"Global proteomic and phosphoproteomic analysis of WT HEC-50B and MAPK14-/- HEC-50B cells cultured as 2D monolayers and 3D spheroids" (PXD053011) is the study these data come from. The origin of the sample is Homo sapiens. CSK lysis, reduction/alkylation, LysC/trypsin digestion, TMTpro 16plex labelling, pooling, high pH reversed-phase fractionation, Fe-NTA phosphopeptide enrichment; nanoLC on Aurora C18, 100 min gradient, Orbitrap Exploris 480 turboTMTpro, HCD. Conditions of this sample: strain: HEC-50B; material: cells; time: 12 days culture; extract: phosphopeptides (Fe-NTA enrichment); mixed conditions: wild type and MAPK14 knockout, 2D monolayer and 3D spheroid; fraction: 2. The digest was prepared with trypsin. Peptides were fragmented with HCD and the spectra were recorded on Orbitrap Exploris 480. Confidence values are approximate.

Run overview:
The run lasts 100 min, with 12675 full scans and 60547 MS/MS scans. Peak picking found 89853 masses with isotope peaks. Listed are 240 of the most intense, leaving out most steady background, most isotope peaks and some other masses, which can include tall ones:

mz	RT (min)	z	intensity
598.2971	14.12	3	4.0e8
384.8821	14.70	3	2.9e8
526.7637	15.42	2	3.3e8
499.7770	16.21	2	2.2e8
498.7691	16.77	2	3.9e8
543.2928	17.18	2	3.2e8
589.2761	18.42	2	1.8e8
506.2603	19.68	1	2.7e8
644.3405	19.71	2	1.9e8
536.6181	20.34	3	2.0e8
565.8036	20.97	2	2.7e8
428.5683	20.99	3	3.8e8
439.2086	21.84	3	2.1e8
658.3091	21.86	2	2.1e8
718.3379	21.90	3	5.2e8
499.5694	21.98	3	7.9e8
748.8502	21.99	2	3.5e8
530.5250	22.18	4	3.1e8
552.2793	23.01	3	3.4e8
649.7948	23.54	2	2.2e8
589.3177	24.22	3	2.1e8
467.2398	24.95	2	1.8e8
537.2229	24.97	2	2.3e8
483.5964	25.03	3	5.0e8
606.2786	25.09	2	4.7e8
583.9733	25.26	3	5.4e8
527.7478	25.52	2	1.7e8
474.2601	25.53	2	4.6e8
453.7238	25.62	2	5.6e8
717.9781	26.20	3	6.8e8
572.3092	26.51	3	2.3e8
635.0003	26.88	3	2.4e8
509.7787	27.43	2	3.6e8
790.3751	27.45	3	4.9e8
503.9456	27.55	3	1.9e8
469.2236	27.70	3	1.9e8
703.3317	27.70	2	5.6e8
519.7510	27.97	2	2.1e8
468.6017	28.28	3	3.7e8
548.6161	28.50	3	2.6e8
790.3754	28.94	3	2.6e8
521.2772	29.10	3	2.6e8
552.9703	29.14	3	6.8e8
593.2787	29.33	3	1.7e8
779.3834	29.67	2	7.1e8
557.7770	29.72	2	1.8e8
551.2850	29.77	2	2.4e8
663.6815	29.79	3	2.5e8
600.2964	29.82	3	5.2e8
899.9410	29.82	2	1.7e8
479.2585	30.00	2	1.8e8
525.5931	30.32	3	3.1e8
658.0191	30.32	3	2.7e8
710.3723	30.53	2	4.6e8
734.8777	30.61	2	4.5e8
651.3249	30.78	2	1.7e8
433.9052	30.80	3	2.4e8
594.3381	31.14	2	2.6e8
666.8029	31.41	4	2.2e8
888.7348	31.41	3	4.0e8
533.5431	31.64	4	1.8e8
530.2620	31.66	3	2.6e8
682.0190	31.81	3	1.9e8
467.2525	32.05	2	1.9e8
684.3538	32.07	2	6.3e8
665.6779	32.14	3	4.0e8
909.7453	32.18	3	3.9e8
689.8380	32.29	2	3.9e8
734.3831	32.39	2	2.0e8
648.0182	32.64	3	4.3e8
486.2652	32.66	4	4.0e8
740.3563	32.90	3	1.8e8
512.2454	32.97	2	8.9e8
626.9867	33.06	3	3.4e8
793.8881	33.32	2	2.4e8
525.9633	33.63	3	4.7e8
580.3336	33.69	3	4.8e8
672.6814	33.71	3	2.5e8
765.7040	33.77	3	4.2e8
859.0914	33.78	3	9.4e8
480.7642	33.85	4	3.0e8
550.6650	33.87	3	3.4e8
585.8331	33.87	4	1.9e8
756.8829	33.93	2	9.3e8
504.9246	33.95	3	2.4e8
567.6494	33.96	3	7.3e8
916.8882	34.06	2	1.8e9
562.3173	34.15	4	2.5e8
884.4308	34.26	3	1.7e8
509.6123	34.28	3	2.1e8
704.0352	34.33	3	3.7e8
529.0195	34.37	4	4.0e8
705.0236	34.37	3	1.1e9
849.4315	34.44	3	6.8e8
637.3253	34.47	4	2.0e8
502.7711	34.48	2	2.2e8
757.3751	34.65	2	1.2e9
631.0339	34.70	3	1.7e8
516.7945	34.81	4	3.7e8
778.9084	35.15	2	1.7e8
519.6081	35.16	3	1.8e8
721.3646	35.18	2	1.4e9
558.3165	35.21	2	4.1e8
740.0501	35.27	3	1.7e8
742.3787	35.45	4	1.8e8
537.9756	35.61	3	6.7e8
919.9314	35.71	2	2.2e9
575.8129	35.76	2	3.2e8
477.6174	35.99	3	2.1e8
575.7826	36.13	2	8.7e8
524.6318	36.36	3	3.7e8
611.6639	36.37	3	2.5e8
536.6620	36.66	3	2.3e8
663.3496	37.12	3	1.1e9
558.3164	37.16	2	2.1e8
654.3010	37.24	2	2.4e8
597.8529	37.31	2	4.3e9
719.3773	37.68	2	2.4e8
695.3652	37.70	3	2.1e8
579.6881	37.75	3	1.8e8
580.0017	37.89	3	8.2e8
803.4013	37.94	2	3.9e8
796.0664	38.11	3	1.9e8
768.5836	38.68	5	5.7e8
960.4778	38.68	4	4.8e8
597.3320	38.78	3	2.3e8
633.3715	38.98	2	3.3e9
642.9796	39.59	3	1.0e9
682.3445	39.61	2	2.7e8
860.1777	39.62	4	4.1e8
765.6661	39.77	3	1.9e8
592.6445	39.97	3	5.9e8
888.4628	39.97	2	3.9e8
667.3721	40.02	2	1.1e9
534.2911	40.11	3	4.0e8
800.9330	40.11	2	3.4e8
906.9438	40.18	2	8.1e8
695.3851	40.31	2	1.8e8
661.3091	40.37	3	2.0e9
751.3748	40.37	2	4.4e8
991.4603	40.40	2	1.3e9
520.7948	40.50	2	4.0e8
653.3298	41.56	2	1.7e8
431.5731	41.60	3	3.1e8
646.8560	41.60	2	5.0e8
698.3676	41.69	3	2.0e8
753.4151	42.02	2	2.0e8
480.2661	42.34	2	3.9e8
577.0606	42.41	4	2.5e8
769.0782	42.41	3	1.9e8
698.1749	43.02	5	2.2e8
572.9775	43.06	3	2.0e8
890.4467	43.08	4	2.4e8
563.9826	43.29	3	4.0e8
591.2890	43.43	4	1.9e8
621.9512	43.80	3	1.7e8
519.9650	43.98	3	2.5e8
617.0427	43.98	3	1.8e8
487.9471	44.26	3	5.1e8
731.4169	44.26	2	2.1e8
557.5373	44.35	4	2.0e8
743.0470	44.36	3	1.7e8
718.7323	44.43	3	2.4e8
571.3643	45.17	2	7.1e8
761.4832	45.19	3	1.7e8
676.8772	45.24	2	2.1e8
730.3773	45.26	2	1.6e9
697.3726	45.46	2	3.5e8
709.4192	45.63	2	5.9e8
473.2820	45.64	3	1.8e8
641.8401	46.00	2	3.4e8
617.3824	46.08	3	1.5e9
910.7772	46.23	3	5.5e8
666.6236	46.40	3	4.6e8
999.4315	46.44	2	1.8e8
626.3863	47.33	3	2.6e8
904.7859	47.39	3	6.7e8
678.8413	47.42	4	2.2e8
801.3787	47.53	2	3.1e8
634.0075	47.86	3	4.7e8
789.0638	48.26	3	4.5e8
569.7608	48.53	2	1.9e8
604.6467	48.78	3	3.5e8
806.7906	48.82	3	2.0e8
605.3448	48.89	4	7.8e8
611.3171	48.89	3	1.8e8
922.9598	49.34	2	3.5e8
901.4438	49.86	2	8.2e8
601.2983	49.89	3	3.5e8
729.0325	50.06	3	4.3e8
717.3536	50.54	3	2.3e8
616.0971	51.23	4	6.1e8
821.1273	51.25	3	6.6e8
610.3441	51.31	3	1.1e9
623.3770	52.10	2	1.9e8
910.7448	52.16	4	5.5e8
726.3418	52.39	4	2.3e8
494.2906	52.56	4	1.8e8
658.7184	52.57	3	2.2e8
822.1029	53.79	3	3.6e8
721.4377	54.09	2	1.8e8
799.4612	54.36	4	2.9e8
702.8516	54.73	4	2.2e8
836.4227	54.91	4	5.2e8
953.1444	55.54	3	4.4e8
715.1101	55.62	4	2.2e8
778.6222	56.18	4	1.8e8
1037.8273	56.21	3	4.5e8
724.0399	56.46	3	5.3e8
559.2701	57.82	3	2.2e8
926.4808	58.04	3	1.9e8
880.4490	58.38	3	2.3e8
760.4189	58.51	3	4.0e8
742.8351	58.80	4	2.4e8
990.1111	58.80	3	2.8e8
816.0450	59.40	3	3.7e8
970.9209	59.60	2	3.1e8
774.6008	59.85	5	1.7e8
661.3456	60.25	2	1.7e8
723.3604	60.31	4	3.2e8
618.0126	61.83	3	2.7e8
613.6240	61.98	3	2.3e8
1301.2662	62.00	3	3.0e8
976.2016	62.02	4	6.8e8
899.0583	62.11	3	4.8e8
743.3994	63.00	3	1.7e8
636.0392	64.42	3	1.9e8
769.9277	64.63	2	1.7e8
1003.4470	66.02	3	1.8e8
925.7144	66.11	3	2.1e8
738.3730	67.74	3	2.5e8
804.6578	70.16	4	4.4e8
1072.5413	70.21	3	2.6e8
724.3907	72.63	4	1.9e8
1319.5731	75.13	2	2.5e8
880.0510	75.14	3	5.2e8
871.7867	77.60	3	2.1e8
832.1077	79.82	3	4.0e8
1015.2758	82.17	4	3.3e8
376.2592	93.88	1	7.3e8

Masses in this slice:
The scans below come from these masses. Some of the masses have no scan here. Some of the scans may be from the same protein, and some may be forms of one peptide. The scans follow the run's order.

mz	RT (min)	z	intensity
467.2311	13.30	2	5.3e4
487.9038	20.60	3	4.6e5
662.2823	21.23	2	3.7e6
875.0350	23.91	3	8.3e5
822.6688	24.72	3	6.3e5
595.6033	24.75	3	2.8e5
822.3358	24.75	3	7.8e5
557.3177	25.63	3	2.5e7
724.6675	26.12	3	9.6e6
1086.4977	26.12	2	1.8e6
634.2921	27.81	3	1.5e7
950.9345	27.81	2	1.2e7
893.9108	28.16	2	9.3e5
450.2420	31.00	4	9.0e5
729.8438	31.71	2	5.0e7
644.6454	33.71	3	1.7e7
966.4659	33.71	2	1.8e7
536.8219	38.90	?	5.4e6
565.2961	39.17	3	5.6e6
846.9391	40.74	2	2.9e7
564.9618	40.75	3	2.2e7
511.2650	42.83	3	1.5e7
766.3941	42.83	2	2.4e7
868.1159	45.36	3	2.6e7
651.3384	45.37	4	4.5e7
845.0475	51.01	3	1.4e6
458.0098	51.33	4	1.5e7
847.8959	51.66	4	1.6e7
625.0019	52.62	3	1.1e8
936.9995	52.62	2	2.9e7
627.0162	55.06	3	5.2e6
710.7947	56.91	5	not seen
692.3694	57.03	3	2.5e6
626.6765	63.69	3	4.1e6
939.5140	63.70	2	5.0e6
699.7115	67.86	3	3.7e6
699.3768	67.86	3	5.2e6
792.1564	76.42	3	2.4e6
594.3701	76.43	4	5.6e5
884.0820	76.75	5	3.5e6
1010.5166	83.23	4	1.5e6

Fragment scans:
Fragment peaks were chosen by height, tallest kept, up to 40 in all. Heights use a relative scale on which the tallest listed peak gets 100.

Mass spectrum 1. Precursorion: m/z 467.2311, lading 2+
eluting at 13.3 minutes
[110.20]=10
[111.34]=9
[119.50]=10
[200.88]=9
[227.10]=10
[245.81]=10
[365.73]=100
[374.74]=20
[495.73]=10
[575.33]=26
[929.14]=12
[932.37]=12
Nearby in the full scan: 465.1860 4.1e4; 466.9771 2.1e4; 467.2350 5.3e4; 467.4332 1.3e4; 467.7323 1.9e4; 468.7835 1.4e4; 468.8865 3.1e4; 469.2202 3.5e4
What it could be: no reliable match

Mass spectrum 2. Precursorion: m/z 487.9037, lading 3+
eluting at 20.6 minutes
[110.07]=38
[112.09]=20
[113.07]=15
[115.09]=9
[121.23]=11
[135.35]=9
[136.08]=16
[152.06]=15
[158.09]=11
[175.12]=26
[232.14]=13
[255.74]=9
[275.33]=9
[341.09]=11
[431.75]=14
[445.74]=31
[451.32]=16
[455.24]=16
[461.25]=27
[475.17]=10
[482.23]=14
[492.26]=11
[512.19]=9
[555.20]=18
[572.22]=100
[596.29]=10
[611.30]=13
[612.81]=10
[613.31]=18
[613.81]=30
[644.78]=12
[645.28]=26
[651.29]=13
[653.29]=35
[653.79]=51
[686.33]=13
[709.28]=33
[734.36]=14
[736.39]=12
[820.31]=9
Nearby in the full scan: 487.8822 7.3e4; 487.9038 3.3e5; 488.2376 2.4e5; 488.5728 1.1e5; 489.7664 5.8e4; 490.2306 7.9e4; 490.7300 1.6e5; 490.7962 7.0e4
What it could be:
- [+304.2071]-YREHPY[+79.9663]GR	99%
Marked peaks:
- imm. H, 110.07
- imm. R-NH3, 112.09
- imm. Y, 136.08
- y1-NH3, 158.09
- y1, 175.12
- y2, 232.14
- int. PY[+79.9663], 341.09
- b4++, 445.74
- precursor-H3PO4+++, 455.24
- y3, 475.17
- precursor-NH3+++, 482.23
- y4-NH3, 555.20
- y4, 572.22
- y5, 709.28
- b3-NH3, 736.39
- y6-H2O, 820.31

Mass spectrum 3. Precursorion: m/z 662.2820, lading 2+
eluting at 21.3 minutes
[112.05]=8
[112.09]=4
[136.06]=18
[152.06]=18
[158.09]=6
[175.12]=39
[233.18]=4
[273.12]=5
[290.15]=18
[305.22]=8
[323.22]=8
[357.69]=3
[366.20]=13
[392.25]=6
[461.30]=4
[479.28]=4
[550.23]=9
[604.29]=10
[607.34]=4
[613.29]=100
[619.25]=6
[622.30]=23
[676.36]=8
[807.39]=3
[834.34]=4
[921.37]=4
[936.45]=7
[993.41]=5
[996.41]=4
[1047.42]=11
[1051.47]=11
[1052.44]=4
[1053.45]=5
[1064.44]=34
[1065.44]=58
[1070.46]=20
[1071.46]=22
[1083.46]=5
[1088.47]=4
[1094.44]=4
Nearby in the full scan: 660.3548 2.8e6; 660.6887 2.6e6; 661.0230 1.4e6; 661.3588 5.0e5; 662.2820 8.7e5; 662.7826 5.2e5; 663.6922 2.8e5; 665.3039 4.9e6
What it could be:
- [+304.2071]-SSQS[+79.9663]MEDR	99%
Marked peaks:
- imm. R-NH3, 112.09
- y1-NH3, 158.09
- y1, 175.12
- y2-NH3, 273.12
- y2, 290.15
- intact tag, 305.22
- b1, 392.25
- b2, 479.28
- y4, 550.23
- b3, 607.34
- precursor-H3PO4++, 613.29
- y5-H3PO4, 619.25
- b4-H3PO4, 676.36
- b5-H3PO4, 807.39
- y7-H3PO4, 834.34
- b6-H3PO4, 936.45
- b7-H3PO4, 1051.47

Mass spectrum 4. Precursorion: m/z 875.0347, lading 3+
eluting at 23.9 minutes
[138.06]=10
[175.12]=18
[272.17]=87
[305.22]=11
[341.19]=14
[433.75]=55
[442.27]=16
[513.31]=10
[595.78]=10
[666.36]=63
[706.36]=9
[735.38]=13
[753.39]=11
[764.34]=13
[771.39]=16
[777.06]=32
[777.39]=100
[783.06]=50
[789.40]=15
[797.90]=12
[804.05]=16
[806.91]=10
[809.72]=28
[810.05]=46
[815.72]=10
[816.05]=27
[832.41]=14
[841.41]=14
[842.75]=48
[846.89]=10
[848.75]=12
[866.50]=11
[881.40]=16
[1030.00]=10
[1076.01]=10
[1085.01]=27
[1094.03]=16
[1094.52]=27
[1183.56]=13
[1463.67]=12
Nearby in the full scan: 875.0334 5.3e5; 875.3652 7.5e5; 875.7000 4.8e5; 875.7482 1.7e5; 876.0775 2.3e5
What it could be:
- [+304.2071]-HAQRS[+79.9663]PEASQTDS[+79.9663]PVES[+79.9663]PR	90%
Marked peaks:
- y1, 175.12
- y2, 272.17
- intact tag, 305.22
- y3-H3PO4, 341.19
- b5-H3PO4++, 433.75
- b1, 442.27
- b2, 513.31
- b7++, 595.78
- y6-H3PO4, 666.36
- y6, 764.34
- b12-H3PO4++, 797.90
- b12++, 846.89
- b5-H3PO4, 866.50
- b13-H3PO4++, 881.40

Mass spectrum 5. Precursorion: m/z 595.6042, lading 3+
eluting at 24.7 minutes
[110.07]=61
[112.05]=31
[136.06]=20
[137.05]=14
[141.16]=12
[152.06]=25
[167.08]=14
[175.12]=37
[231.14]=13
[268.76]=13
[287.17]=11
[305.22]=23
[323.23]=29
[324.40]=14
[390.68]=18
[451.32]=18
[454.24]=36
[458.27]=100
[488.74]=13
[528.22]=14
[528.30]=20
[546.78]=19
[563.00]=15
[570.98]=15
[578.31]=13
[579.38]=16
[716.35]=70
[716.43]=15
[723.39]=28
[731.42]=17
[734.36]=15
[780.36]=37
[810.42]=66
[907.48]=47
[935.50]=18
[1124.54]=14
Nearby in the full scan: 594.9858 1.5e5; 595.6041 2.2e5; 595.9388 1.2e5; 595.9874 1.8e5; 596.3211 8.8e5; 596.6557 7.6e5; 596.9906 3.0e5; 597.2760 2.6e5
What it could be:
- [+304.2071]-S[+79.9663]GSM[+15.9949]DPSGAHPSVR	60%
- [+304.2071]-SGS[+79.9663]M[+15.9949]DPSGAHPSVR	30%
These differ only in where the modification sits.
Marked peaks (best match):
- imm. H, 110.07
- y1, 175.12
- intact tag, 305.22
- y9++, 454.24
- y4, 458.27
- y5-NH3, 578.31
- y7, 723.39
- b5-H3PO4, 780.36
- y8, 810.42
- y9, 907.48

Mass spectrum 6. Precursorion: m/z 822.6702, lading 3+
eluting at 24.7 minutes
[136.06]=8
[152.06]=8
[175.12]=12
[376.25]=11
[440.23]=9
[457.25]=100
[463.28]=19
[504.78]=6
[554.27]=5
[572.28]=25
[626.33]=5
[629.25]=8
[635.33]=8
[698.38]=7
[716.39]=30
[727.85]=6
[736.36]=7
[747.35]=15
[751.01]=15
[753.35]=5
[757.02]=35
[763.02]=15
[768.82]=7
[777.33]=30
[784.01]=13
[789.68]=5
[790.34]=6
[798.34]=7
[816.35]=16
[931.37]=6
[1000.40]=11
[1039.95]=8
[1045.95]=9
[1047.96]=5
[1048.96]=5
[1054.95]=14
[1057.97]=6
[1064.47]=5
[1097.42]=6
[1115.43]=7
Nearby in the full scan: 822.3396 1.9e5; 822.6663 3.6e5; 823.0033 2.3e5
What it could be:
- [+304.2071]-ASPSS[+79.9663]PGRQDS[+79.9663]DEDDGPQR as its M+1 isotope	85%
- [+304.2071]-ASPS[+79.9663]SPGRQDS[+79.9663]DEDDGPQR as its M+1 isotope	10%
These differ only in where the modification sits.
Marked peaks (best match):
- y1, 175.12
- b1, 376.25
- y4-NH3, 440.23
- y4, 457.25
- b2, 463.28
- y5-H2O, 554.27
- y5, 572.28
- b10-H3PO4++, 635.33
- b5-H3PO4, 716.39
- y14-H3PO4++, 777.33
- precursor-H3PO4+++, 789.68
- y7-H2O, 798.34
- y7, 816.35
- y8, 931.37
- y9-H3PO4, 1000.40
- y10-H3PO4, 1115.43

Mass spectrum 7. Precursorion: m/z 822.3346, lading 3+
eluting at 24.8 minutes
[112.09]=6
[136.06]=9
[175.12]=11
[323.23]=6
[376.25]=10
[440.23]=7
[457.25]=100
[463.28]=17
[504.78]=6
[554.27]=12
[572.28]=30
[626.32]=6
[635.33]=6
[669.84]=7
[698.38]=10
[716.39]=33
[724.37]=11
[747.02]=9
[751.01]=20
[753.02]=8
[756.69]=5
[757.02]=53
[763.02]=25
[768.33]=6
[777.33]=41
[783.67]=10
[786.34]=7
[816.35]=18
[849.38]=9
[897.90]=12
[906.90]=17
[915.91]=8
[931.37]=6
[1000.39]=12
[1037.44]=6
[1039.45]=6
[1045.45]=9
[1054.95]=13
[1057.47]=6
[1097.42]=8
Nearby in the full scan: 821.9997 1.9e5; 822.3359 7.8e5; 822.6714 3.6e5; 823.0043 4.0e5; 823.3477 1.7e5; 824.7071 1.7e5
What it could be:
- [+304.2071]-ASPSS[+79.9663]PGRQDS[+79.9663]DEDDGPQR	90%
- [+304.2071]-ASPS[+79.9663]SPGRQDS[+79.9663]DEDDGPQR	10%
These differ only in where the modification sits.
Marked peaks (best match):
- imm. R-NH3, 112.09
- y1, 175.12
- b1, 376.25
- y4-NH3, 440.23
- y4, 457.25
- b2, 463.28
- y5-H2O, 554.27
- y5, 572.28
- b10-H3PO4++, 635.33
- b5-H3PO4, 716.39
- y14-H3PO4++, 777.33
- y7, 816.35
- y8, 931.37
- y9-H3PO4, 1000.39

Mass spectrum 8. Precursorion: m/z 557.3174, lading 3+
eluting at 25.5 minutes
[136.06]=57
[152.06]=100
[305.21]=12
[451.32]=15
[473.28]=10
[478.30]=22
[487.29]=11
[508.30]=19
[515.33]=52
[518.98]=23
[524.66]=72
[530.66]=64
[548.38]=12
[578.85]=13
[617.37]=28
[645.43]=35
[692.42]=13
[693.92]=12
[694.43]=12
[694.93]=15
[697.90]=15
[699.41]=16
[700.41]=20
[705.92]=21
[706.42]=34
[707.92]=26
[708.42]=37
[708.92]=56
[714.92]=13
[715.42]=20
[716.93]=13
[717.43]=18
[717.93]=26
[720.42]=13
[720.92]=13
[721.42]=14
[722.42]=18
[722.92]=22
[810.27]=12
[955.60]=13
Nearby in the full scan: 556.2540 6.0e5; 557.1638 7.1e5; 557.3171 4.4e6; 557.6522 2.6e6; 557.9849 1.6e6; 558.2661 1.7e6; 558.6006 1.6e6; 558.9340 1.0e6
What it could be:
- [+304.2071]-SRS[+79.9663]PGRPPK[+304.2071]	80%
- [+304.2071]-S[+79.9663]RSPGRPPK[+304.2071]	15%
These differ only in where the modification sits.
Marked peaks (best match):
- intact tag, 305.21
- y1, 451.32
- y6++, 478.30
- precursor-H3PO4+++, 524.66
- y2, 548.38
- b3-H3PO4, 617.37
- y3, 645.43
- y6, 955.60

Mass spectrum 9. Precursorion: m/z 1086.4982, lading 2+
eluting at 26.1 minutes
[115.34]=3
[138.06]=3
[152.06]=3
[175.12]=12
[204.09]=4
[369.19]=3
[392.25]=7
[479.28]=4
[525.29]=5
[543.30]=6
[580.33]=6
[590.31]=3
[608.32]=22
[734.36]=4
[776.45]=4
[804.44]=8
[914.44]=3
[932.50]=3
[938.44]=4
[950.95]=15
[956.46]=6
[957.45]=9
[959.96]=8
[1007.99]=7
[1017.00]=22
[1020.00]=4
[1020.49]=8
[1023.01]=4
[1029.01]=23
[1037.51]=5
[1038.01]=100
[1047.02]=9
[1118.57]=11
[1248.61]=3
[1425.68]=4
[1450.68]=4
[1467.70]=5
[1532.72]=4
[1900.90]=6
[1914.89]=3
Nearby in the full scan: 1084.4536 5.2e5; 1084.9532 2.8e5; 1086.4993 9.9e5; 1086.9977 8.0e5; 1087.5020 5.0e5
What it could be:
- [+304.2071]-SSEPVQADESQS[+79.9663]PRDR	85%
- [+304.2071]-SSEPVQADES[+79.9663]QSPRDR	10%
These differ only in where the modification sits.
Marked peaks (best match):
- y1, 175.12
- int. PRD, 369.19
- b1, 392.25
- b2, 479.28
- y4-H2O, 525.29
- y4, 543.30
- a3, 580.33
- b3-H2O, 590.31
- b3, 608.32
- a5, 776.45
- b5, 804.44
- b6, 932.50
- y8-H3PO4, 956.46
- precursor-H3PO4++, 1037.51
- b8, 1118.57

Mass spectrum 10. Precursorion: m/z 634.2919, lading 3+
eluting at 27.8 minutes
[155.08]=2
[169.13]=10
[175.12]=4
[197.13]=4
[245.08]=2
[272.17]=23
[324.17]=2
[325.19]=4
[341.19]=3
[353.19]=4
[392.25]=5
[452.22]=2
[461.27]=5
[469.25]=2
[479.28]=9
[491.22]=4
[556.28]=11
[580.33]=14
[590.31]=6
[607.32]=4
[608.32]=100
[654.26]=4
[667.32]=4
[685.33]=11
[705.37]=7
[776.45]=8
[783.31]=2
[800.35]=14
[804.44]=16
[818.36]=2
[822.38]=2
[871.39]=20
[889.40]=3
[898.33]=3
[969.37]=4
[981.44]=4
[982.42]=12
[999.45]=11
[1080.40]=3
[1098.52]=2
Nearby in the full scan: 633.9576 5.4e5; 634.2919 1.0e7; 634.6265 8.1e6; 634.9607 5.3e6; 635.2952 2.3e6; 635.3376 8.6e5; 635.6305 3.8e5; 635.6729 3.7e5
Against scan 9, this peptide measures about 271.13 Da lighter. The peaks in common include scan 9's b1, b2, b3, b5 and y1. Shifted by that mass: scan 9's y4 to 272.17 (y2 here).
What it could be:
- [+304.2071]-SSEPVQADESQS[+79.9663]PR	98%
Marked peaks:
- int. PV-CO, 169.13
- y1, 175.12
- int. PV, 197.13
- int. DE, 245.08
- y2, 272.17
- int. PVQ, 325.19
- y3-H3PO4, 341.19
- b1, 392.25
- b2-H2O, 461.27
- y4-H3PO4, 469.25
- b2, 479.28
- y5-H3PO4, 556.28
- a3, 580.33
- b3-H2O, 590.31
- b3, 608.32
- y5, 654.26
- y6-H3PO4, 685.33
- b4, 705.37
- a5, 776.45
- y7-H3PO4, 800.35
- b5, 804.44
- y8-H3PO4, 871.39
- y7, 898.33
- y8, 969.37
- y9-H3PO4, 999.45
- y9-NH3, 1080.40
- y10-H3PO4, 1098.52

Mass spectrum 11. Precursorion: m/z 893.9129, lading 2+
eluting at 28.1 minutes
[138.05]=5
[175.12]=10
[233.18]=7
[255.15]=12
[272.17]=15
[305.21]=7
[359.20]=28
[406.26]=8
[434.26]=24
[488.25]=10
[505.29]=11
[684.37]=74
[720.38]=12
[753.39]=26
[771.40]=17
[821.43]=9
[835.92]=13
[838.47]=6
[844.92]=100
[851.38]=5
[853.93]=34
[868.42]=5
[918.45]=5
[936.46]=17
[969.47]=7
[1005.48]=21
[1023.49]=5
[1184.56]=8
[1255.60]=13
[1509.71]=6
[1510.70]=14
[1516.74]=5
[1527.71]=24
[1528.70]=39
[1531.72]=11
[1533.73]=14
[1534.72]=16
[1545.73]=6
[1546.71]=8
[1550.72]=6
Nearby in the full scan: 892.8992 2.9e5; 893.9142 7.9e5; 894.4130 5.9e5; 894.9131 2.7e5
What it could be:
- [+304.2071]-EASQTDS[+79.9663]PVESPR	99%
Marked peaks:
- y1, 175.12
- y2-NH3, 255.15
- y2, 272.17
- intact tag, 305.21
- y3, 359.20
- a1, 406.26
- b1, 434.26
- y4, 488.25
- b2, 505.29
- y6, 684.37
- b4, 720.38
- y7-H3PO4, 753.39
- b5, 821.43
- precursor-H3PO4++, 844.92
- y8-H3PO4, 868.42
- b6-H2O, 918.45
- b6, 936.46
- y9-H3PO4, 969.47
- b7-H3PO4, 1005.48
- y11-H3PO4, 1184.56
- y12-H3PO4, 1255.60

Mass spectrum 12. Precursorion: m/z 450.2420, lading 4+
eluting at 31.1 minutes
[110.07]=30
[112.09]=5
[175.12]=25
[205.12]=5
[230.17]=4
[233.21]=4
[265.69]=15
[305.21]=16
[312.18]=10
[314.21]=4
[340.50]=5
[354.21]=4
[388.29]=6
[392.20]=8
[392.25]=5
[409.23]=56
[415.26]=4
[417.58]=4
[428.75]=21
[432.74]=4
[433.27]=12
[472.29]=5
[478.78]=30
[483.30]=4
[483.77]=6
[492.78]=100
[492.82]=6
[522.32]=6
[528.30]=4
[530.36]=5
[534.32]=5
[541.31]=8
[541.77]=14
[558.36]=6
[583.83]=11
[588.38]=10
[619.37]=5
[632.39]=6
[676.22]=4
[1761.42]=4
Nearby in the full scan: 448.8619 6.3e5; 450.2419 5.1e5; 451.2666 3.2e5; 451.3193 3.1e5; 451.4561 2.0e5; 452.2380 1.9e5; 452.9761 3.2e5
What it could be:
- [+304.2071]-QTPS[+79.9663]RQPPLPHR	98%
Marked peaks:
- imm. H, 110.07
- imm. R-NH3, 112.09
- y1, 175.12
- y3++, 205.12
- intact tag, 305.21
- y2, 312.18
- y3-NH3, 392.20
- y3, 409.23
- b5-H3PO4++, 428.75
- b1, 433.27
- b6-H3PO4++, 492.78
- y4, 522.32
- b2, 534.32
- b7-H3PO4++, 541.31
- b6++, 541.77
- y10-H3PO4++, 583.83
- y5, 619.37

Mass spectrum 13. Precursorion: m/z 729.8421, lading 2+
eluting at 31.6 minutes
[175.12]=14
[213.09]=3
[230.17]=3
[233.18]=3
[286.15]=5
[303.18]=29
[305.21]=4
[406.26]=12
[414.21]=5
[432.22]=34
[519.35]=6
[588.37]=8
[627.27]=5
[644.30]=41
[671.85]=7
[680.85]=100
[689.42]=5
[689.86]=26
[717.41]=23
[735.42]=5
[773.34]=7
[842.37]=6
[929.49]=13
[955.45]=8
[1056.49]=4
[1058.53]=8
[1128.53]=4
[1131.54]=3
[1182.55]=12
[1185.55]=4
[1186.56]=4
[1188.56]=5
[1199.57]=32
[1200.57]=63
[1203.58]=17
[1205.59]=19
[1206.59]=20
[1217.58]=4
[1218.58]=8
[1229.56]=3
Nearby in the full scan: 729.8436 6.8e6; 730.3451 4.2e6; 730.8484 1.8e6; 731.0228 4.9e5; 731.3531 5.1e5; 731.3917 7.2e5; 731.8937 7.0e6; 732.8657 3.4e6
What it could be:
- [+304.2071]-TIS[+79.9663]EPDEQR	99%
Marked peaks:
- y1, 175.12
- int. PD, 213.09
- y2-NH3, 286.15
- y2, 303.18
- intact tag, 305.21
- b1, 406.26
- y3-H2O, 414.21
- y3, 432.22
- b2, 519.35
- b3-H3PO4, 588.37
- y5-NH3, 627.27
- y5, 644.30
- precursor-H3PO4++, 680.85
- b4-H3PO4, 717.41
- y6, 773.34
- y7-H3PO4, 842.37
- b6-H3PO4, 929.49
- y8-H3PO4, 955.45
- b7-H3PO4, 1058.53

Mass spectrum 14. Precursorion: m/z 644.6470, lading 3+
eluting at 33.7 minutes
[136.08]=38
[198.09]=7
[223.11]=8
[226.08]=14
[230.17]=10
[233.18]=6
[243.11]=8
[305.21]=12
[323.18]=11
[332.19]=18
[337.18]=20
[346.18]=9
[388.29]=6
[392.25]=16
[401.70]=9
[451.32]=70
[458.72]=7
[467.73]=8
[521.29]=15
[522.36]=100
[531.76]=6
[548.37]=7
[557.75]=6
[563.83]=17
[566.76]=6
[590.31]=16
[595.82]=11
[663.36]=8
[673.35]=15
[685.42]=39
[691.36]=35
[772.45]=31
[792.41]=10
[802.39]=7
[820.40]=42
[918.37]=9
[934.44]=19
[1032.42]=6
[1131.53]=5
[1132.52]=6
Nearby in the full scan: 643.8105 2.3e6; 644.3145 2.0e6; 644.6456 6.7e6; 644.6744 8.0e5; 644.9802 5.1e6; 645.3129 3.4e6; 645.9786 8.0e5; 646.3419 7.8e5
What it could be:
- [+304.2071]-SES[+79.9663]TENQSYAK[+304.2071]	85%
- [+304.2071]-SEST[+79.9663]ENQSYAK[+304.2071]	15%
These differ only in where the modification sits.
Marked peaks (best match):
- imm. Y, 136.08
- int. NQ, 243.11
- intact tag, 305.21
- b1, 392.25
- y1, 451.32
- b2, 521.29
- y2, 522.36
- b3-H3PO4, 590.31
- y3, 685.42
- b4-H3PO4, 691.36
- y4, 772.45
- b5-H3PO4, 820.40
- b5, 918.37
- b6-H3PO4, 934.44
- b6, 1032.42

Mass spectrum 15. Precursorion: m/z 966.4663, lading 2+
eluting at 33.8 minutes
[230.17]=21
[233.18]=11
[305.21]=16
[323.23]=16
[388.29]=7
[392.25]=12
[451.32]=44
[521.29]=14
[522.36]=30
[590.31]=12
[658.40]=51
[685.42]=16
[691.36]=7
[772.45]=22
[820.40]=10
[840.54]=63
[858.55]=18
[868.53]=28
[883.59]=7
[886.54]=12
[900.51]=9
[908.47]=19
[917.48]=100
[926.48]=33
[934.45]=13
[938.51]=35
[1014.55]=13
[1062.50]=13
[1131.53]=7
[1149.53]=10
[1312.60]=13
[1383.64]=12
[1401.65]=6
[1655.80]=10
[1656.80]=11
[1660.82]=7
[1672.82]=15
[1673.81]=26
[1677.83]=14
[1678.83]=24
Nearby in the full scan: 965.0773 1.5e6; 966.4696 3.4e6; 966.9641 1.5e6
The same neutral mass as scan 14, at another charge and at about the same time. Recurring here: scan 14's b1, b2, y1, y2, y3 and y4.
What it could be:
- [+304.2071]-SES[+79.9663]TENQSYAK[+304.2071]	85%
- [+304.2071]-SEST[+79.9663]ENQSYAK[+304.2071]	10%
These differ only in where the modification sits.
Marked peaks (best match):
- intact tag, 305.21
- b1, 392.25
- y1, 451.32
- b2, 521.29
- y2, 522.36
- b3-H3PO4, 590.31
- y3, 685.42
- b4-H3PO4, 691.36
- y4, 772.45
- b5-H3PO4, 820.40
- y5, 900.51
- precursor-H3PO4++, 917.48
- b6-H3PO4, 934.45
- y6, 1014.55
- b7-H3PO4, 1062.50
- b8-H3PO4, 1149.53
- b9-H3PO4, 1312.60
- b10-H3PO4, 1383.64

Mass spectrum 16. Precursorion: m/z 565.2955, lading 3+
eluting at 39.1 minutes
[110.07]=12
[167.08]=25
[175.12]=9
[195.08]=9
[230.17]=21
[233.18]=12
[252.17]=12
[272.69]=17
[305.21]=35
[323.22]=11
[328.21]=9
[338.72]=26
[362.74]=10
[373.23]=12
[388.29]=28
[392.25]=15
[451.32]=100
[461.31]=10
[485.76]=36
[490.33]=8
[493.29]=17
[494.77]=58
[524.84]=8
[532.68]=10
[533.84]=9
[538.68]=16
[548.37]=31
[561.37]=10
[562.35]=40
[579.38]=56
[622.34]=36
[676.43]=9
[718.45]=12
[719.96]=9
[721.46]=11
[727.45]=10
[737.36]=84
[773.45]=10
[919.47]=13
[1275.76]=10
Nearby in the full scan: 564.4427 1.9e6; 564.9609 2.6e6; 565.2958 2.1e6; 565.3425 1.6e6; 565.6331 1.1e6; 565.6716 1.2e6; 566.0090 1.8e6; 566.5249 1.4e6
What it could be:
- [+304.2071]-STEDLS[+79.9663]PQK[+304.2071] as its M+1 isotope	99%
Marked peaks:
- intact tag, 305.21
- y3++, 338.72
- y4-H3PO4++, 373.23
- b1, 392.25
- y1, 451.32
- b2, 493.29
- y2-H2O, 561.37
- y2-NH3, 562.35
- y2, 579.38
- b3, 622.34
- y3, 676.43
- b4, 737.36
- b6-H3PO4, 919.47

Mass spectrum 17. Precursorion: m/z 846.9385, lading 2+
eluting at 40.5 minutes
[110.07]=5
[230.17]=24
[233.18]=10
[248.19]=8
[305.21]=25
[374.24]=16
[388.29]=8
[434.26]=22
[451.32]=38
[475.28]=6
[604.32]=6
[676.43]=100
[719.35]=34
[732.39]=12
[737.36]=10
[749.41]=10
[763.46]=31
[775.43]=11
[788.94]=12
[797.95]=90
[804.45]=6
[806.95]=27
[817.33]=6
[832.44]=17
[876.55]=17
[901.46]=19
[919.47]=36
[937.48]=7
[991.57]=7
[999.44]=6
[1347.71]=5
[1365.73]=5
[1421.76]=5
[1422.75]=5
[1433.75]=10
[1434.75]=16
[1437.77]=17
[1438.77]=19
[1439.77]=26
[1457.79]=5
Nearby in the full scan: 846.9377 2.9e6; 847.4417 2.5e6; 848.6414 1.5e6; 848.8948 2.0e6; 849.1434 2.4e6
What it could be:
- [+304.2071]-S[+79.9663]TEDLSPQK[+304.2071]	95%
Marked peaks:
- intact tag, 305.21
- y1, 451.32
- b2-H3PO4, 475.28
- b3-H3PO4, 604.32
- y3, 676.43
- b4-H3PO4, 719.35
- y4, 763.46
- precursor-H3PO4++, 797.95
- b4, 817.33
- b5-H3PO4, 832.44
- y5, 876.55
- b6-H3PO4, 919.47
- y6, 991.57
- b6-H2O, 999.44

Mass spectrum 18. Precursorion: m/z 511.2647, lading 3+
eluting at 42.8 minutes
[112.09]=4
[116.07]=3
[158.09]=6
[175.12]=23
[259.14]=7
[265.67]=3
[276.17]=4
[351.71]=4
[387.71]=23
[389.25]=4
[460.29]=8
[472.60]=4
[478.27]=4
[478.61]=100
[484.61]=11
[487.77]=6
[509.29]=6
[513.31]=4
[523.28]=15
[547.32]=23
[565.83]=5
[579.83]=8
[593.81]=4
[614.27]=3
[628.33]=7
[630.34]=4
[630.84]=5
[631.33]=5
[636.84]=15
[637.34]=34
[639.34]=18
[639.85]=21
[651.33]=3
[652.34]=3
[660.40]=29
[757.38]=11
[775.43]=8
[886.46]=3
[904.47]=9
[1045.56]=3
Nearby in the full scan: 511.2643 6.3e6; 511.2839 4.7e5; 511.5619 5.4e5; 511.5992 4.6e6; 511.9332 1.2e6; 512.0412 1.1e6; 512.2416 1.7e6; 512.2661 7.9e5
What it could be:
- [+304.2071]-S[+79.9663]REDLSALTR	99%
Marked peaks:
- imm. R-NH3, 112.09
- y1-NH3, 158.09
- y1, 175.12
- y2-NH3, 259.14
- b2-H3PO4++, 265.67
- y2, 276.17
- b4-H3PO4++, 387.71
- y3, 389.25
- y4, 460.29
- precursor-H3PO4+++, 478.61
- b6-H3PO4++, 487.77
- b7-H3PO4++, 523.28
- y5, 547.32
- b8-H3PO4++, 579.83
- y6, 660.40
- y7, 775.43
- y8-H2O, 886.46
- y8, 904.47
- b7-H3PO4, 1045.56

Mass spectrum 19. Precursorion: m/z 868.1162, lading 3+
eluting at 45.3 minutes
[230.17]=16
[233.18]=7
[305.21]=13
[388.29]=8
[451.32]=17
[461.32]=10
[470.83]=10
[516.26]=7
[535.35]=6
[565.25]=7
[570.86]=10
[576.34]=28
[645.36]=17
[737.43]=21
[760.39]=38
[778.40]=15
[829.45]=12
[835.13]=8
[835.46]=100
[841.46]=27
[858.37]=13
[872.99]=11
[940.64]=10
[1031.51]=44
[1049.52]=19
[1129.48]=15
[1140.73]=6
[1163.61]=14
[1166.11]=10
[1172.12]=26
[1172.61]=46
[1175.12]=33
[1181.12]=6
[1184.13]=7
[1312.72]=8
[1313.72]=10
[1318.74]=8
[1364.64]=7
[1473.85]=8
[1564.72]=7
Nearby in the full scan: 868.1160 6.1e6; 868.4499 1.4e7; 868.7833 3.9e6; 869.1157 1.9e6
What it could be:
- [+304.2071]-RDS[+79.9663]DGVDGFEAEGK[+304.2071]K[+304.2071]	99%
Marked peaks:
- intact tag, 305.21
- y1, 451.32
- b1, 461.32
- y3++, 470.83
- b7-H3PO4++, 516.26
- y4++, 535.35
- b7++, 565.25
- y5++, 570.86
- b2, 576.34
- b3-H3PO4, 645.36
- y8++, 737.43
- b4-H3PO4, 760.39
- precursor-H3PO4+++, 835.46
- b4, 858.37
- y11++, 872.99
- y3, 940.64
- b7-H3PO4, 1031.51
- b7, 1129.48
- y5, 1140.73
- b10-H3PO4, 1364.64
- y8, 1473.85
- b12-H3PO4, 1564.72

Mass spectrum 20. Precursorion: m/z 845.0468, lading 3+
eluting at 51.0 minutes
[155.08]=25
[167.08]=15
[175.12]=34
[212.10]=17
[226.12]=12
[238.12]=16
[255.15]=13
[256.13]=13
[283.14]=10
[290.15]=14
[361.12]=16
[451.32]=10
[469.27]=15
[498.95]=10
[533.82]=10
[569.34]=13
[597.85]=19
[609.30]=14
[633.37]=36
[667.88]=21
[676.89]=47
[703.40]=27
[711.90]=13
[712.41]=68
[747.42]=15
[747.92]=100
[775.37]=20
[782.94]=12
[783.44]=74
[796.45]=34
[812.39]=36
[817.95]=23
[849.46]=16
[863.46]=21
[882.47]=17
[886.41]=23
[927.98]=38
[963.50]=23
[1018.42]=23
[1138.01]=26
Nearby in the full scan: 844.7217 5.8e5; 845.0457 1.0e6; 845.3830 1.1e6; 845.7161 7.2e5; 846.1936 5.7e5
What it could be:
- [+304.2071]-ESSYDIYRVPSSQS[+79.9663]MEDR	30%
- [+304.2071]-ESSYDIYRVPSS[+79.9663]QSMEDR	15%
- [+304.2071]-ESSYDIYRVPS[+79.9663]SQSMEDR	10%
These differ only in where the modification sits.
Marked peaks (best match):
- y1, 175.12
- y2, 290.15
- y13-H3PO4++, 775.37
- precursor-H3PO4+++, 812.39
- b5, 886.41
- y9-H3PO4, 1018.42

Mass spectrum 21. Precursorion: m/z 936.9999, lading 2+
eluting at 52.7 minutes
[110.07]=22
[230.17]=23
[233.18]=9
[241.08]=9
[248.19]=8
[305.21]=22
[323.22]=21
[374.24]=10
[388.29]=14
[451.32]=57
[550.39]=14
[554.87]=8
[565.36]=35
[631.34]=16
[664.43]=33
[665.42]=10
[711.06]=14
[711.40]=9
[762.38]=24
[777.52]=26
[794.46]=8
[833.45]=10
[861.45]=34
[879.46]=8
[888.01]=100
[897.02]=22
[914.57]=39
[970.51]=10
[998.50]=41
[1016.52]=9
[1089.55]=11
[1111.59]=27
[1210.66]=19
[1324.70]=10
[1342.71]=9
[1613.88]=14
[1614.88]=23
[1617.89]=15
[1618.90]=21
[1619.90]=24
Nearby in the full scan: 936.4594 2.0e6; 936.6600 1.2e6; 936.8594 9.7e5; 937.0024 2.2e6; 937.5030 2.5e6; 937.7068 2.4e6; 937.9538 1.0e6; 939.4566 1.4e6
What it could be:
- [+304.2071]-S[+79.9663]QEMVHLVNK[+304.2071]	99%
Marked peaks:
- imm. H, 110.07
- intact tag, 305.21
- y1, 451.32
- y2, 565.36
- b3-H3PO4, 631.34
- y3, 664.43
- b4-H3PO4, 762.38
- y4, 777.52
- b5-H3PO4, 861.45
- precursor-H3PO4++, 888.01
- y5, 914.57
- b6-H3PO4, 998.50
- b7-H3PO4, 1111.59
- b8-H3PO4, 1210.66
- b9-H3PO4, 1324.70

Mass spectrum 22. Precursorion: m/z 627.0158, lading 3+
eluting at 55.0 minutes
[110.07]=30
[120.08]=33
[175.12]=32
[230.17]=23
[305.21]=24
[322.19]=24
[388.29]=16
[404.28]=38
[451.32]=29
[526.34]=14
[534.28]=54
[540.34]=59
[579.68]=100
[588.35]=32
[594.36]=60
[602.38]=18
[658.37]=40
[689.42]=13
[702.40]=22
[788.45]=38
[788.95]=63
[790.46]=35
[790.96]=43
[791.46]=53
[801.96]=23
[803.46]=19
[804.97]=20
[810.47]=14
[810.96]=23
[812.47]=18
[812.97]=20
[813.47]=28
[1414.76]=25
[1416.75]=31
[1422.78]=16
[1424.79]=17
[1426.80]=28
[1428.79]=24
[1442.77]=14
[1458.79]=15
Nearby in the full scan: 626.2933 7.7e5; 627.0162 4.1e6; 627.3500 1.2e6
What it could be:
- [+304.2071]-NDIK[+304.2071]PLTS[+79.9663]FR	50%
- [+304.2071]-NDIK[+304.2071]PLT[+79.9663]SFR	15%
These differ only in where the modification sits.
Marked peaks (best match):
- imm. F, 120.08
- y1, 175.12
- intact tag, 305.21
- y2, 322.19
- b2, 534.28
- b4++, 540.34
- precursor-H3PO4+++, 594.36
- y6-H3PO4, 702.40
- y9-H2O, 1442.77

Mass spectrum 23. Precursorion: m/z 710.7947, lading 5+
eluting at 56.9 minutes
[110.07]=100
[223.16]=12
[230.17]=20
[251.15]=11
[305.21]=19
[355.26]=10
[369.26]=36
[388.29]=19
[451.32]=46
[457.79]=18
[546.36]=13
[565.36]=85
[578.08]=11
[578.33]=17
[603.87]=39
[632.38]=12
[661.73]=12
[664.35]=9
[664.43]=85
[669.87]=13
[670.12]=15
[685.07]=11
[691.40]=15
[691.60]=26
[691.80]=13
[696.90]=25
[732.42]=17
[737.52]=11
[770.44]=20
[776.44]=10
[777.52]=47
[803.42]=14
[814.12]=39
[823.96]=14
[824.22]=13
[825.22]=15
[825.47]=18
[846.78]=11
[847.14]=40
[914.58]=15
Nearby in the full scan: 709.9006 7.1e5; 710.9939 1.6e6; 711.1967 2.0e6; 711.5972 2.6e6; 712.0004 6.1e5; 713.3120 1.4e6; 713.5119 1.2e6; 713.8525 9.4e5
What it could be:
- [+304.2071]-K[+304.2071]PSGLNGEASK[+304.2071]S[+79.9663]QEMVHLVNK[+304.2071]	40%
- [+304.2071]-K[+304.2071]PSGLNGEAS[+79.9663]K[+304.2071]SQEMVHLVNK[+304.2071]	40%
- [+304.2071]-K[+304.2071]PS[+79.9663]GLNGEASK[+304.2071]SQEMVHLVNK[+304.2071]	5%
These differ only in where the modification sits.
Marked peaks (best match):
- imm. H, 110.07
- int. HL-CO, 223.16
- int. HL, 251.15
- intact tag, 305.21
- b1++, 369.26
- y1, 451.32
- y5++, 457.79
- b5++, 546.36
- y2, 565.36
- y3, 664.43
- b1, 737.52
- y4, 777.52
- y5, 914.58

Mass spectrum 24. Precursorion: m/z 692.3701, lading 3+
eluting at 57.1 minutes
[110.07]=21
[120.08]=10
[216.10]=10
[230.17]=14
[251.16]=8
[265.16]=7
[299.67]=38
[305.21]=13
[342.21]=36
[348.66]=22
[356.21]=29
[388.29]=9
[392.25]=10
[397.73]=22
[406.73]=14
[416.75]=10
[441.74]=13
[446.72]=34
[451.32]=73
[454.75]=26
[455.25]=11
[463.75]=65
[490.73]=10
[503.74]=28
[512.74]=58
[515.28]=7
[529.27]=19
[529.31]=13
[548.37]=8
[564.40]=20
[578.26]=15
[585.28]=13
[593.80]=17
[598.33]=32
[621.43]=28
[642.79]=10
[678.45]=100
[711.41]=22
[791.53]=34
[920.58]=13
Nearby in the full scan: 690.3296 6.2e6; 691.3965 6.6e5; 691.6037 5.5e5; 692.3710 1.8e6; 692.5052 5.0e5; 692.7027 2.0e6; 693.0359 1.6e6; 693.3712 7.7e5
What it could be:
- [+304.2071]-SHS[+79.9663]ITNMEIGGLK[+304.2071]	99%
Marked peaks:
- imm. H, 110.07
- int. TN, 216.10
- b2++, 265.16
- b3-H3PO4++, 299.67
- intact tag, 305.21
- b3++, 348.66
- b4-H3PO4++, 356.21
- b1, 392.25
- b5-H3PO4++, 406.73
- b5-H2O++, 446.72
- y1, 451.32
- b6-H3PO4++, 463.75
- b6-H2O++, 503.74
- b6++, 512.74
- b7-H3PO4++, 529.27
- b2, 529.31
- y2, 564.40
- b7++, 578.26
- b8-H3PO4++, 593.80
- b3-H3PO4, 598.33
- y3, 621.43
- b8++, 642.79
- y4, 678.45
- b4-H3PO4, 711.41
- y5, 791.53
- y6, 920.58

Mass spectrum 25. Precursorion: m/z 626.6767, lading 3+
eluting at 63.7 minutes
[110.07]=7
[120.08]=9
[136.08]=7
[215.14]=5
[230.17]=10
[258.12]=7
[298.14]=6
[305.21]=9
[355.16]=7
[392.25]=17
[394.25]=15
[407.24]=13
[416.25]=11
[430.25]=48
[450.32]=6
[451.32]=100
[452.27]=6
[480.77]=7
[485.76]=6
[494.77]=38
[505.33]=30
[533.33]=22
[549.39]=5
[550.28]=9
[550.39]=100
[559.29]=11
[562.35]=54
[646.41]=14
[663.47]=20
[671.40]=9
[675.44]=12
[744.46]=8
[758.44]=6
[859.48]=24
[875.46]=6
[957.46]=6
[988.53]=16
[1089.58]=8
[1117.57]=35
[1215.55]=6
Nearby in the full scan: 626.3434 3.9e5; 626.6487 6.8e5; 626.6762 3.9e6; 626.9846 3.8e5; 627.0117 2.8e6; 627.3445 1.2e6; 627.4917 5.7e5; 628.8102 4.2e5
What it could be:
- [+304.2071]-SLGLS[+79.9663]DEEIVK[+304.2071]	99%
Marked peaks:
- intact tag, 305.21
- b1, 392.25
- y1, 451.32
- b2, 505.33
- y2, 550.39
- b3, 562.35
- y3, 663.47
- b4, 675.44
- b5-H3PO4, 744.46
- b6-H3PO4, 859.48
- b6, 957.46
- b7-H3PO4, 988.53
- b8-H3PO4, 1117.57
- b8, 1215.55

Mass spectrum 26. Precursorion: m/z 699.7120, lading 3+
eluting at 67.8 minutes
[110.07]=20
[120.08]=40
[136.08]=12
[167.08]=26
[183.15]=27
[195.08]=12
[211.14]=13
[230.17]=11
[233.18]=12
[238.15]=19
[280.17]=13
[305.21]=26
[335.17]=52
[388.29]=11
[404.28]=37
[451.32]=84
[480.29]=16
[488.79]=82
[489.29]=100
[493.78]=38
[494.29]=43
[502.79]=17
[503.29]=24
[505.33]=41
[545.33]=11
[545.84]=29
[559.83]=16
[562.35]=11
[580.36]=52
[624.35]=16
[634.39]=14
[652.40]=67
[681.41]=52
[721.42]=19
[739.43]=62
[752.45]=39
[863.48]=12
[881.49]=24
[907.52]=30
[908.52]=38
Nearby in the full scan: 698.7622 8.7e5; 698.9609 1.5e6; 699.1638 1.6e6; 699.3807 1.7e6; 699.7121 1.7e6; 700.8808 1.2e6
What it could be:
- [+304.2071]-VTFSVS[+79.9663]PIEATEK[+304.2071] as its M+1 isotope	99%
Marked peaks:
- imm. F, 120.08
- int. PI-CO, 183.15
- int. PI, 211.14
- intact tag, 305.21
- b1, 404.28
- y1, 451.32
- b2, 505.33
- y2-H2O, 562.35
- y2, 580.36
- b3-H2O, 634.39
- b3, 652.40
- y3, 681.41
- b4-H2O, 721.42
- b4, 739.43
- y4, 752.45
- y5-H2O, 863.48
- y5, 881.49
- b6-H3PO4, 907.52
- b6-H3PO4 isotope, 908.52

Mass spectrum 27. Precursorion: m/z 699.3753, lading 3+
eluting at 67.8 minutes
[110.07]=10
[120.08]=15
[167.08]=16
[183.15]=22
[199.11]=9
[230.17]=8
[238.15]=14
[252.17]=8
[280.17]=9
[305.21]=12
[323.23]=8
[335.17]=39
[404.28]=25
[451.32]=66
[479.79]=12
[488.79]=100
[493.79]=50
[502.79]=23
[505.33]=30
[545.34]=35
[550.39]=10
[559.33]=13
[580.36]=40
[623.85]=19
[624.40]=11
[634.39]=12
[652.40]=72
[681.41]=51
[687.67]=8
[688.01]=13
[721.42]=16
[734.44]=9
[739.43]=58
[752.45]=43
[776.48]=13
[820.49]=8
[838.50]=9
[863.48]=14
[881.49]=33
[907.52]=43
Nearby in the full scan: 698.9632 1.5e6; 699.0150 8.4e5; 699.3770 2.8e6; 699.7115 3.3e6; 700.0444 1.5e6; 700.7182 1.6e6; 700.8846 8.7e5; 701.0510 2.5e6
What it could be:
- [+304.2071]-VTFSVS[+79.9663]PIEATEK[+304.2071]	99%
Marked peaks:
- imm. F, 120.08
- intact tag, 305.21
- b1, 404.28
- y1, 451.32
- b2, 505.33
- y2, 580.36
- a3, 624.40
- b3-H2O, 634.39
- b3, 652.40
- y3, 681.41
- b4-H2O, 721.42
- y4-H2O, 734.44
- b4, 739.43
- y4, 752.45
- b5-H2O, 820.49
- b5, 838.50
- y5-H2O, 863.48
- y5, 881.49
- b6-H3PO4, 907.52

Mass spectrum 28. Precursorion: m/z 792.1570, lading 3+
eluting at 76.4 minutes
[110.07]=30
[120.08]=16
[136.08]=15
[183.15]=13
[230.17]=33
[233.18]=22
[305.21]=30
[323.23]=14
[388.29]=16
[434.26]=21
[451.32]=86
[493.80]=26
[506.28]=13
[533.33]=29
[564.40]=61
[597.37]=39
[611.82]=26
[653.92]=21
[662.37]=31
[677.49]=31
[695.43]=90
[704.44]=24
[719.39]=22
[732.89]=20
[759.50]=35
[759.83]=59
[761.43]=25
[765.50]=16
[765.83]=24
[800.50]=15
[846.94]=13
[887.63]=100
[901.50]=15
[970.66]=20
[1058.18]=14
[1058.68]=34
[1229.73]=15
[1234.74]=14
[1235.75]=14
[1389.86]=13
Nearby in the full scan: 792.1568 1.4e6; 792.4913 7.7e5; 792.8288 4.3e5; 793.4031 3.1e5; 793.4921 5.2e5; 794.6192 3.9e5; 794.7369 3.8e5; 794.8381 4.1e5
What it could be:
- [+304.2071]-EVEVK[+304.2071]LT[+79.9663]PLILK[+304.2071]	99%
Marked peaks:
- intact tag, 305.21
- b1, 434.26
- y1, 451.32
- b2, 533.33
- y2, 564.40
- b5++, 597.37
- b6++, 653.92
- b3, 662.37
- y3, 677.49
- b7-H3PO4++, 695.43
- precursor-H3PO4+++, 759.50
- precursor-H3PO4+++ isotope, 759.83
- b4, 761.43
- b9-H3PO4++, 800.50
- y5, 887.63
- y6-H3PO4, 970.66
- b7-H3PO4, 1389.86

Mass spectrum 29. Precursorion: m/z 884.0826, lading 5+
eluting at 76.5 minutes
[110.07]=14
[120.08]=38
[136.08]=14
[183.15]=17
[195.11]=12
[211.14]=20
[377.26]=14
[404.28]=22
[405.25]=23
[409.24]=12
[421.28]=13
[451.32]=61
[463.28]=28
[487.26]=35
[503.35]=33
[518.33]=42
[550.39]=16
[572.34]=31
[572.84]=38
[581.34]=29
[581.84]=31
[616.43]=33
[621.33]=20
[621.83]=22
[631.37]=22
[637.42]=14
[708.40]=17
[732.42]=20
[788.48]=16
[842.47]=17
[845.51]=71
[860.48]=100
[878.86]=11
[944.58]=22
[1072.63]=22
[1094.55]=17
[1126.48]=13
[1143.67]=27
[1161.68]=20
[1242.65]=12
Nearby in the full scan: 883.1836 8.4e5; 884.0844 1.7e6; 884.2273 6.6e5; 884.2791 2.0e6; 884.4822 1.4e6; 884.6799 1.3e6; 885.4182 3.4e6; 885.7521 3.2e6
What it could be:
- [+304.2071]-ASPATQPPPLLPPSATGPDATVGGPAPTPLLPPSAT[+79.9663]ASVK[+304.2071] as its M+1 isotope	25%
- [+304.2071]-ASPATQPPPLLPPSATGPDATVGGPAPTPLLPPS[+79.9663]ATASVK[+304.2071] as its M+1 isotope	15%
- [+304.2071]-ASPATQPPPLLPPSATGPDATVGGPAPT[+79.9663]PLLPPSATASVK[+304.2071] as its M+1 isotope	10%
- [+304.2071]-ASPATQPPPLLPPS[+79.9663]ATGPDATVGGPAPTPLLPPSATASVK[+304.2071] as its M+1 isotope	5%
These differ only in where the modification sits.
Marked peaks (best match):
- int. PPPL, 405.25
- int. PTPL, 409.24
- int. PPLL, 421.28
- y1, 451.32
- b2, 463.28
- int. PPPLL, 518.33
- y2, 550.39
- y9-H3PO4++, 572.34
- y9-H3PO4++ isotope, 572.84
- y9++, 621.33
- y9++ isotope, 621.83
- b4, 631.37
- y3, 637.42
- b5, 732.42
- b6-H2O, 842.47
- b6, 860.48
- y9-H3PO4, 1143.67

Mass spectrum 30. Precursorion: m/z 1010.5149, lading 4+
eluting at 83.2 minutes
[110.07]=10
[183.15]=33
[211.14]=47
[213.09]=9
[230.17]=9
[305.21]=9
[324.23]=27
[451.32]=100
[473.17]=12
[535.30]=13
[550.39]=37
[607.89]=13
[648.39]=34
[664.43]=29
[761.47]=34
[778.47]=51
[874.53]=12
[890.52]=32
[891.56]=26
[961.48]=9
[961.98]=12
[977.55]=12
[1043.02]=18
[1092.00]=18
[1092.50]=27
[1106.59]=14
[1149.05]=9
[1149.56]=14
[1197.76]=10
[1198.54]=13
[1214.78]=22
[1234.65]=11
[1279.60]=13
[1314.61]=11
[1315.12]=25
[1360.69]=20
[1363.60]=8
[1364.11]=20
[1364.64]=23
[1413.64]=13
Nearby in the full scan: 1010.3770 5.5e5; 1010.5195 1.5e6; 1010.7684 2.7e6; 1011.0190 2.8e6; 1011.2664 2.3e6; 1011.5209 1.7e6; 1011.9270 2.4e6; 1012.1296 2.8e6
What it could be:
- [+304.2071]-TELLESEQGS[+79.9663]PNVHNYPDMEAVPLLLNNVK[+304.2071]	99%
Marked peaks:
- imm. H, 110.07
- int. PL-CO, 183.15
- int. PL, 211.14
- int. PD, 213.09
- intact tag, 305.21
- int. PLL, 324.23
- y1, 451.32
- int. PDME, 473.17
- b2, 535.30
- y2, 550.39
- y8++, 607.89
- b3, 648.39
- y3, 664.43
- b4, 761.47
- y4, 778.47
- y5-NH3, 874.53
- b5, 890.52
- y5, 891.56
- b15-H3PO4++, 961.48
- b15-H3PO4++ isotope, 961.98
- b6, 977.55
- b16-H3PO4++, 1043.02
- b16++, 1092.00
- b16++ isotope, 1092.50
- b7, 1106.59
- b18-H3PO4++, 1149.05
- b18-H3PO4++ isotope, 1149.56
- y8-NH3, 1197.76
- y8, 1214.78
- b8, 1234.65
- b21-H3PO4++, 1314.61
- b21-H3PO4++ isotope, 1315.12
- b10-H3PO4, 1360.69
- b21++, 1363.60
- b21++ isotope, 1364.11

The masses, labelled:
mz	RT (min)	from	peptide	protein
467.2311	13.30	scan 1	not assigned	-
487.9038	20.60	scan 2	[+304.2071]-YREHPY[+79.9663]GR	KHDRBS1 (or a close relative)
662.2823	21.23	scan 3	[+304.2071]-SSQS[+79.9663]MEDR	TJP3
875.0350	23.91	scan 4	[+304.2071]-HAQRS[+79.9663]PEASQTDS[+79.9663]PVES[+79.9663]PR	TJP3
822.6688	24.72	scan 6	[+304.2071]-ASPSS[+79.9663]PGRQDS[+79.9663]DEDDGPQR as its M+1 isotope (site uncertain)	TJP3
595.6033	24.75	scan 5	[+304.2071]-S[+79.9663]GSM[+15.9949]DPSGAHPSVR (site uncertain)	KHDRBS1
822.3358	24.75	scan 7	[+304.2071]-ASPSS[+79.9663]PGRQDS[+79.9663]DEDDGPQR (site uncertain)	TJP3
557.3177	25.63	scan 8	[+304.2071]-SRS[+79.9663]PGRPPK[+304.2071] (site uncertain)	LBR
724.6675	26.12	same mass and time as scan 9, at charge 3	[+304.2071]-SSEPVQADESQS[+79.9663]PRDR (site uncertain)	TJP3
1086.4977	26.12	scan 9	[+304.2071]-SSEPVQADESQS[+79.9663]PRDR (site uncertain)	TJP3
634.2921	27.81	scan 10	[+304.2071]-SSEPVQADESQS[+79.9663]PR	TJP3
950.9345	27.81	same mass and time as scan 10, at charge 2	[+304.2071]-SSEPVQADESQS[+79.9663]PR	TJP3
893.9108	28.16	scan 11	[+304.2071]-EASQTDS[+79.9663]PVESPR	TJP3
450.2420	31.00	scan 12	[+304.2071]-QTPS[+79.9663]RQPPLPHR	KHDRBS1
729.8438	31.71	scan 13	[+304.2071]-TIS[+79.9663]EPDEQR	TJP3
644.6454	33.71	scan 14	[+304.2071]-SES[+79.9663]TENQSYAK[+304.2071] (site uncertain)	ERBIN
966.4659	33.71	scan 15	[+304.2071]-SES[+79.9663]TENQSYAK[+304.2071] (site uncertain)	ERBIN
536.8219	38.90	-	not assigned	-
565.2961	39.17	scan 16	[+304.2071]-STEDLS[+79.9663]PQK[+304.2071] as its M+1 isotope	ERBIN
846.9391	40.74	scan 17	[+304.2071]-S[+79.9663]TEDLSPQK[+304.2071]	ERBIN
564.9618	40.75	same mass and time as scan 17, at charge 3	[+304.2071]-S[+79.9663]TEDLSPQK[+304.2071]	ERBIN
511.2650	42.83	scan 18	[+304.2071]-S[+79.9663]REDLSALTR	TJP3
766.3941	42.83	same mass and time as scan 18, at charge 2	[+304.2071]-S[+79.9663]REDLSALTR	TJP3
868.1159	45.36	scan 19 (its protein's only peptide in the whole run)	[+304.2071]-RDS[+79.9663]DGVDGFEAEGK[+304.2071]K[+304.2071]	ZFR (rests on one peptide)
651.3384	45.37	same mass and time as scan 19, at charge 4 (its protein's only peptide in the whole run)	[+304.2071]-RDS[+79.9663]DGVDGFEAEGK[+304.2071]K[+304.2071]	ZFR (rests on one peptide)
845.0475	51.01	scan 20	[+304.2071]-ESSYDIYRVPSSQS[+79.9663]MEDR (only a guess)	TJP3, if the peptide is right
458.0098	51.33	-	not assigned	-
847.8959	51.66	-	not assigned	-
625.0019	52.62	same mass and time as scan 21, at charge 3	[+304.2071]-S[+79.9663]QEMVHLVNK[+304.2071]	CD44
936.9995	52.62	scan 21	[+304.2071]-S[+79.9663]QEMVHLVNK[+304.2071]	CD44
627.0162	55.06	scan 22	[+304.2071]-NDIK[+304.2071]PLTS[+79.9663]FR (uncertain)	LBR, if the peptide is right
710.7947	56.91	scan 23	[+304.2071]-K[+304.2071]PSGLNGEASK[+304.2071]S[+79.9663]QEMVHLVNK[+304.2071] (site uncertain)	CD44
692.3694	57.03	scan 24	[+304.2071]-SHS[+79.9663]ITNMEIGGLK[+304.2071]	ERBIN
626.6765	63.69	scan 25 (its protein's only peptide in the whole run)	[+304.2071]-SLGLS[+79.9663]DEEIVK[+304.2071]	LARS1 (rests on one peptide)
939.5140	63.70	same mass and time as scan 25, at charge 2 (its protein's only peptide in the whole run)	[+304.2071]-SLGLS[+79.9663]DEEIVK[+304.2071]	LARS1 (rests on one peptide)
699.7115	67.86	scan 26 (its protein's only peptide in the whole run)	[+304.2071]-VTFSVS[+79.9663]PIEATEK[+304.2071] as its M+1 isotope	MTUS1 (rests on one peptide)
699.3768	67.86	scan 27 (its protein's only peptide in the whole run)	[+304.2071]-VTFSVS[+79.9663]PIEATEK[+304.2071]	MTUS1 (rests on one peptide)
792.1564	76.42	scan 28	[+304.2071]-EVEVK[+304.2071]LT[+79.9663]PLILK[+304.2071]	LBR
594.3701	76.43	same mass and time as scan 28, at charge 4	[+304.2071]-EVEVK[+304.2071]LT[+79.9663]PLILK[+304.2071]	LBR
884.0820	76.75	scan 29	[+304.2071]-ASPATQPPPLLPPSATGPDATVGGPAPTPLLPPSAT[+79.9663]ASVK[+304.2071] as its M+1 isotope (only a guess)	KHDRBS1, if the peptide is right
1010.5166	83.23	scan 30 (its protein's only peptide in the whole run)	[+304.2071]-TELLESEQGS[+79.9663]PNVHNYPDMEAVPLLLNNVK[+304.2071]	KLF12 (rests on one peptide)

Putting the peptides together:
- Scans 2, 5 and 12: 3 peptides of KH domain-containing, RNA-binding, signal transduction-associated protein 1 (KHDRBS1, Q07666). These scans cover residues 18-43 and 435-442 of its 443 residues. 1 of the peptides could also come from a close relative. Scan 29 may belong here too.
- Scans 3, 4, 6, 7, 9, 10, 11, 13 and 18: 8 peptides of Tight junction protein ZO-3 (TJP3, O95049). These scans cover residues 102-120, 315-333, 344-352, 368-375, 591-600 and 845-860 of its 919 residues. Scan 20 may belong here too.
- Scans 8 and 28: 2 peptides of Delta(14)-sterol reductase LBR (LBR, Q14739). These scans cover residues 84-92 and 112-123 of its 615 residues. Scan 22 may belong here too.
- Scans 14, 15, 16, 17 and 24: 3 peptides of Erbin (ERBIN, Q96RT1). These scans cover residues 852-860, 870-882 and 1013-1023 of its 1412 residues.
- Scans 21 and 23: 2 peptides of CD44 antigen (CD44, P16070). These scans cover residues 695-715 of its 742 residues.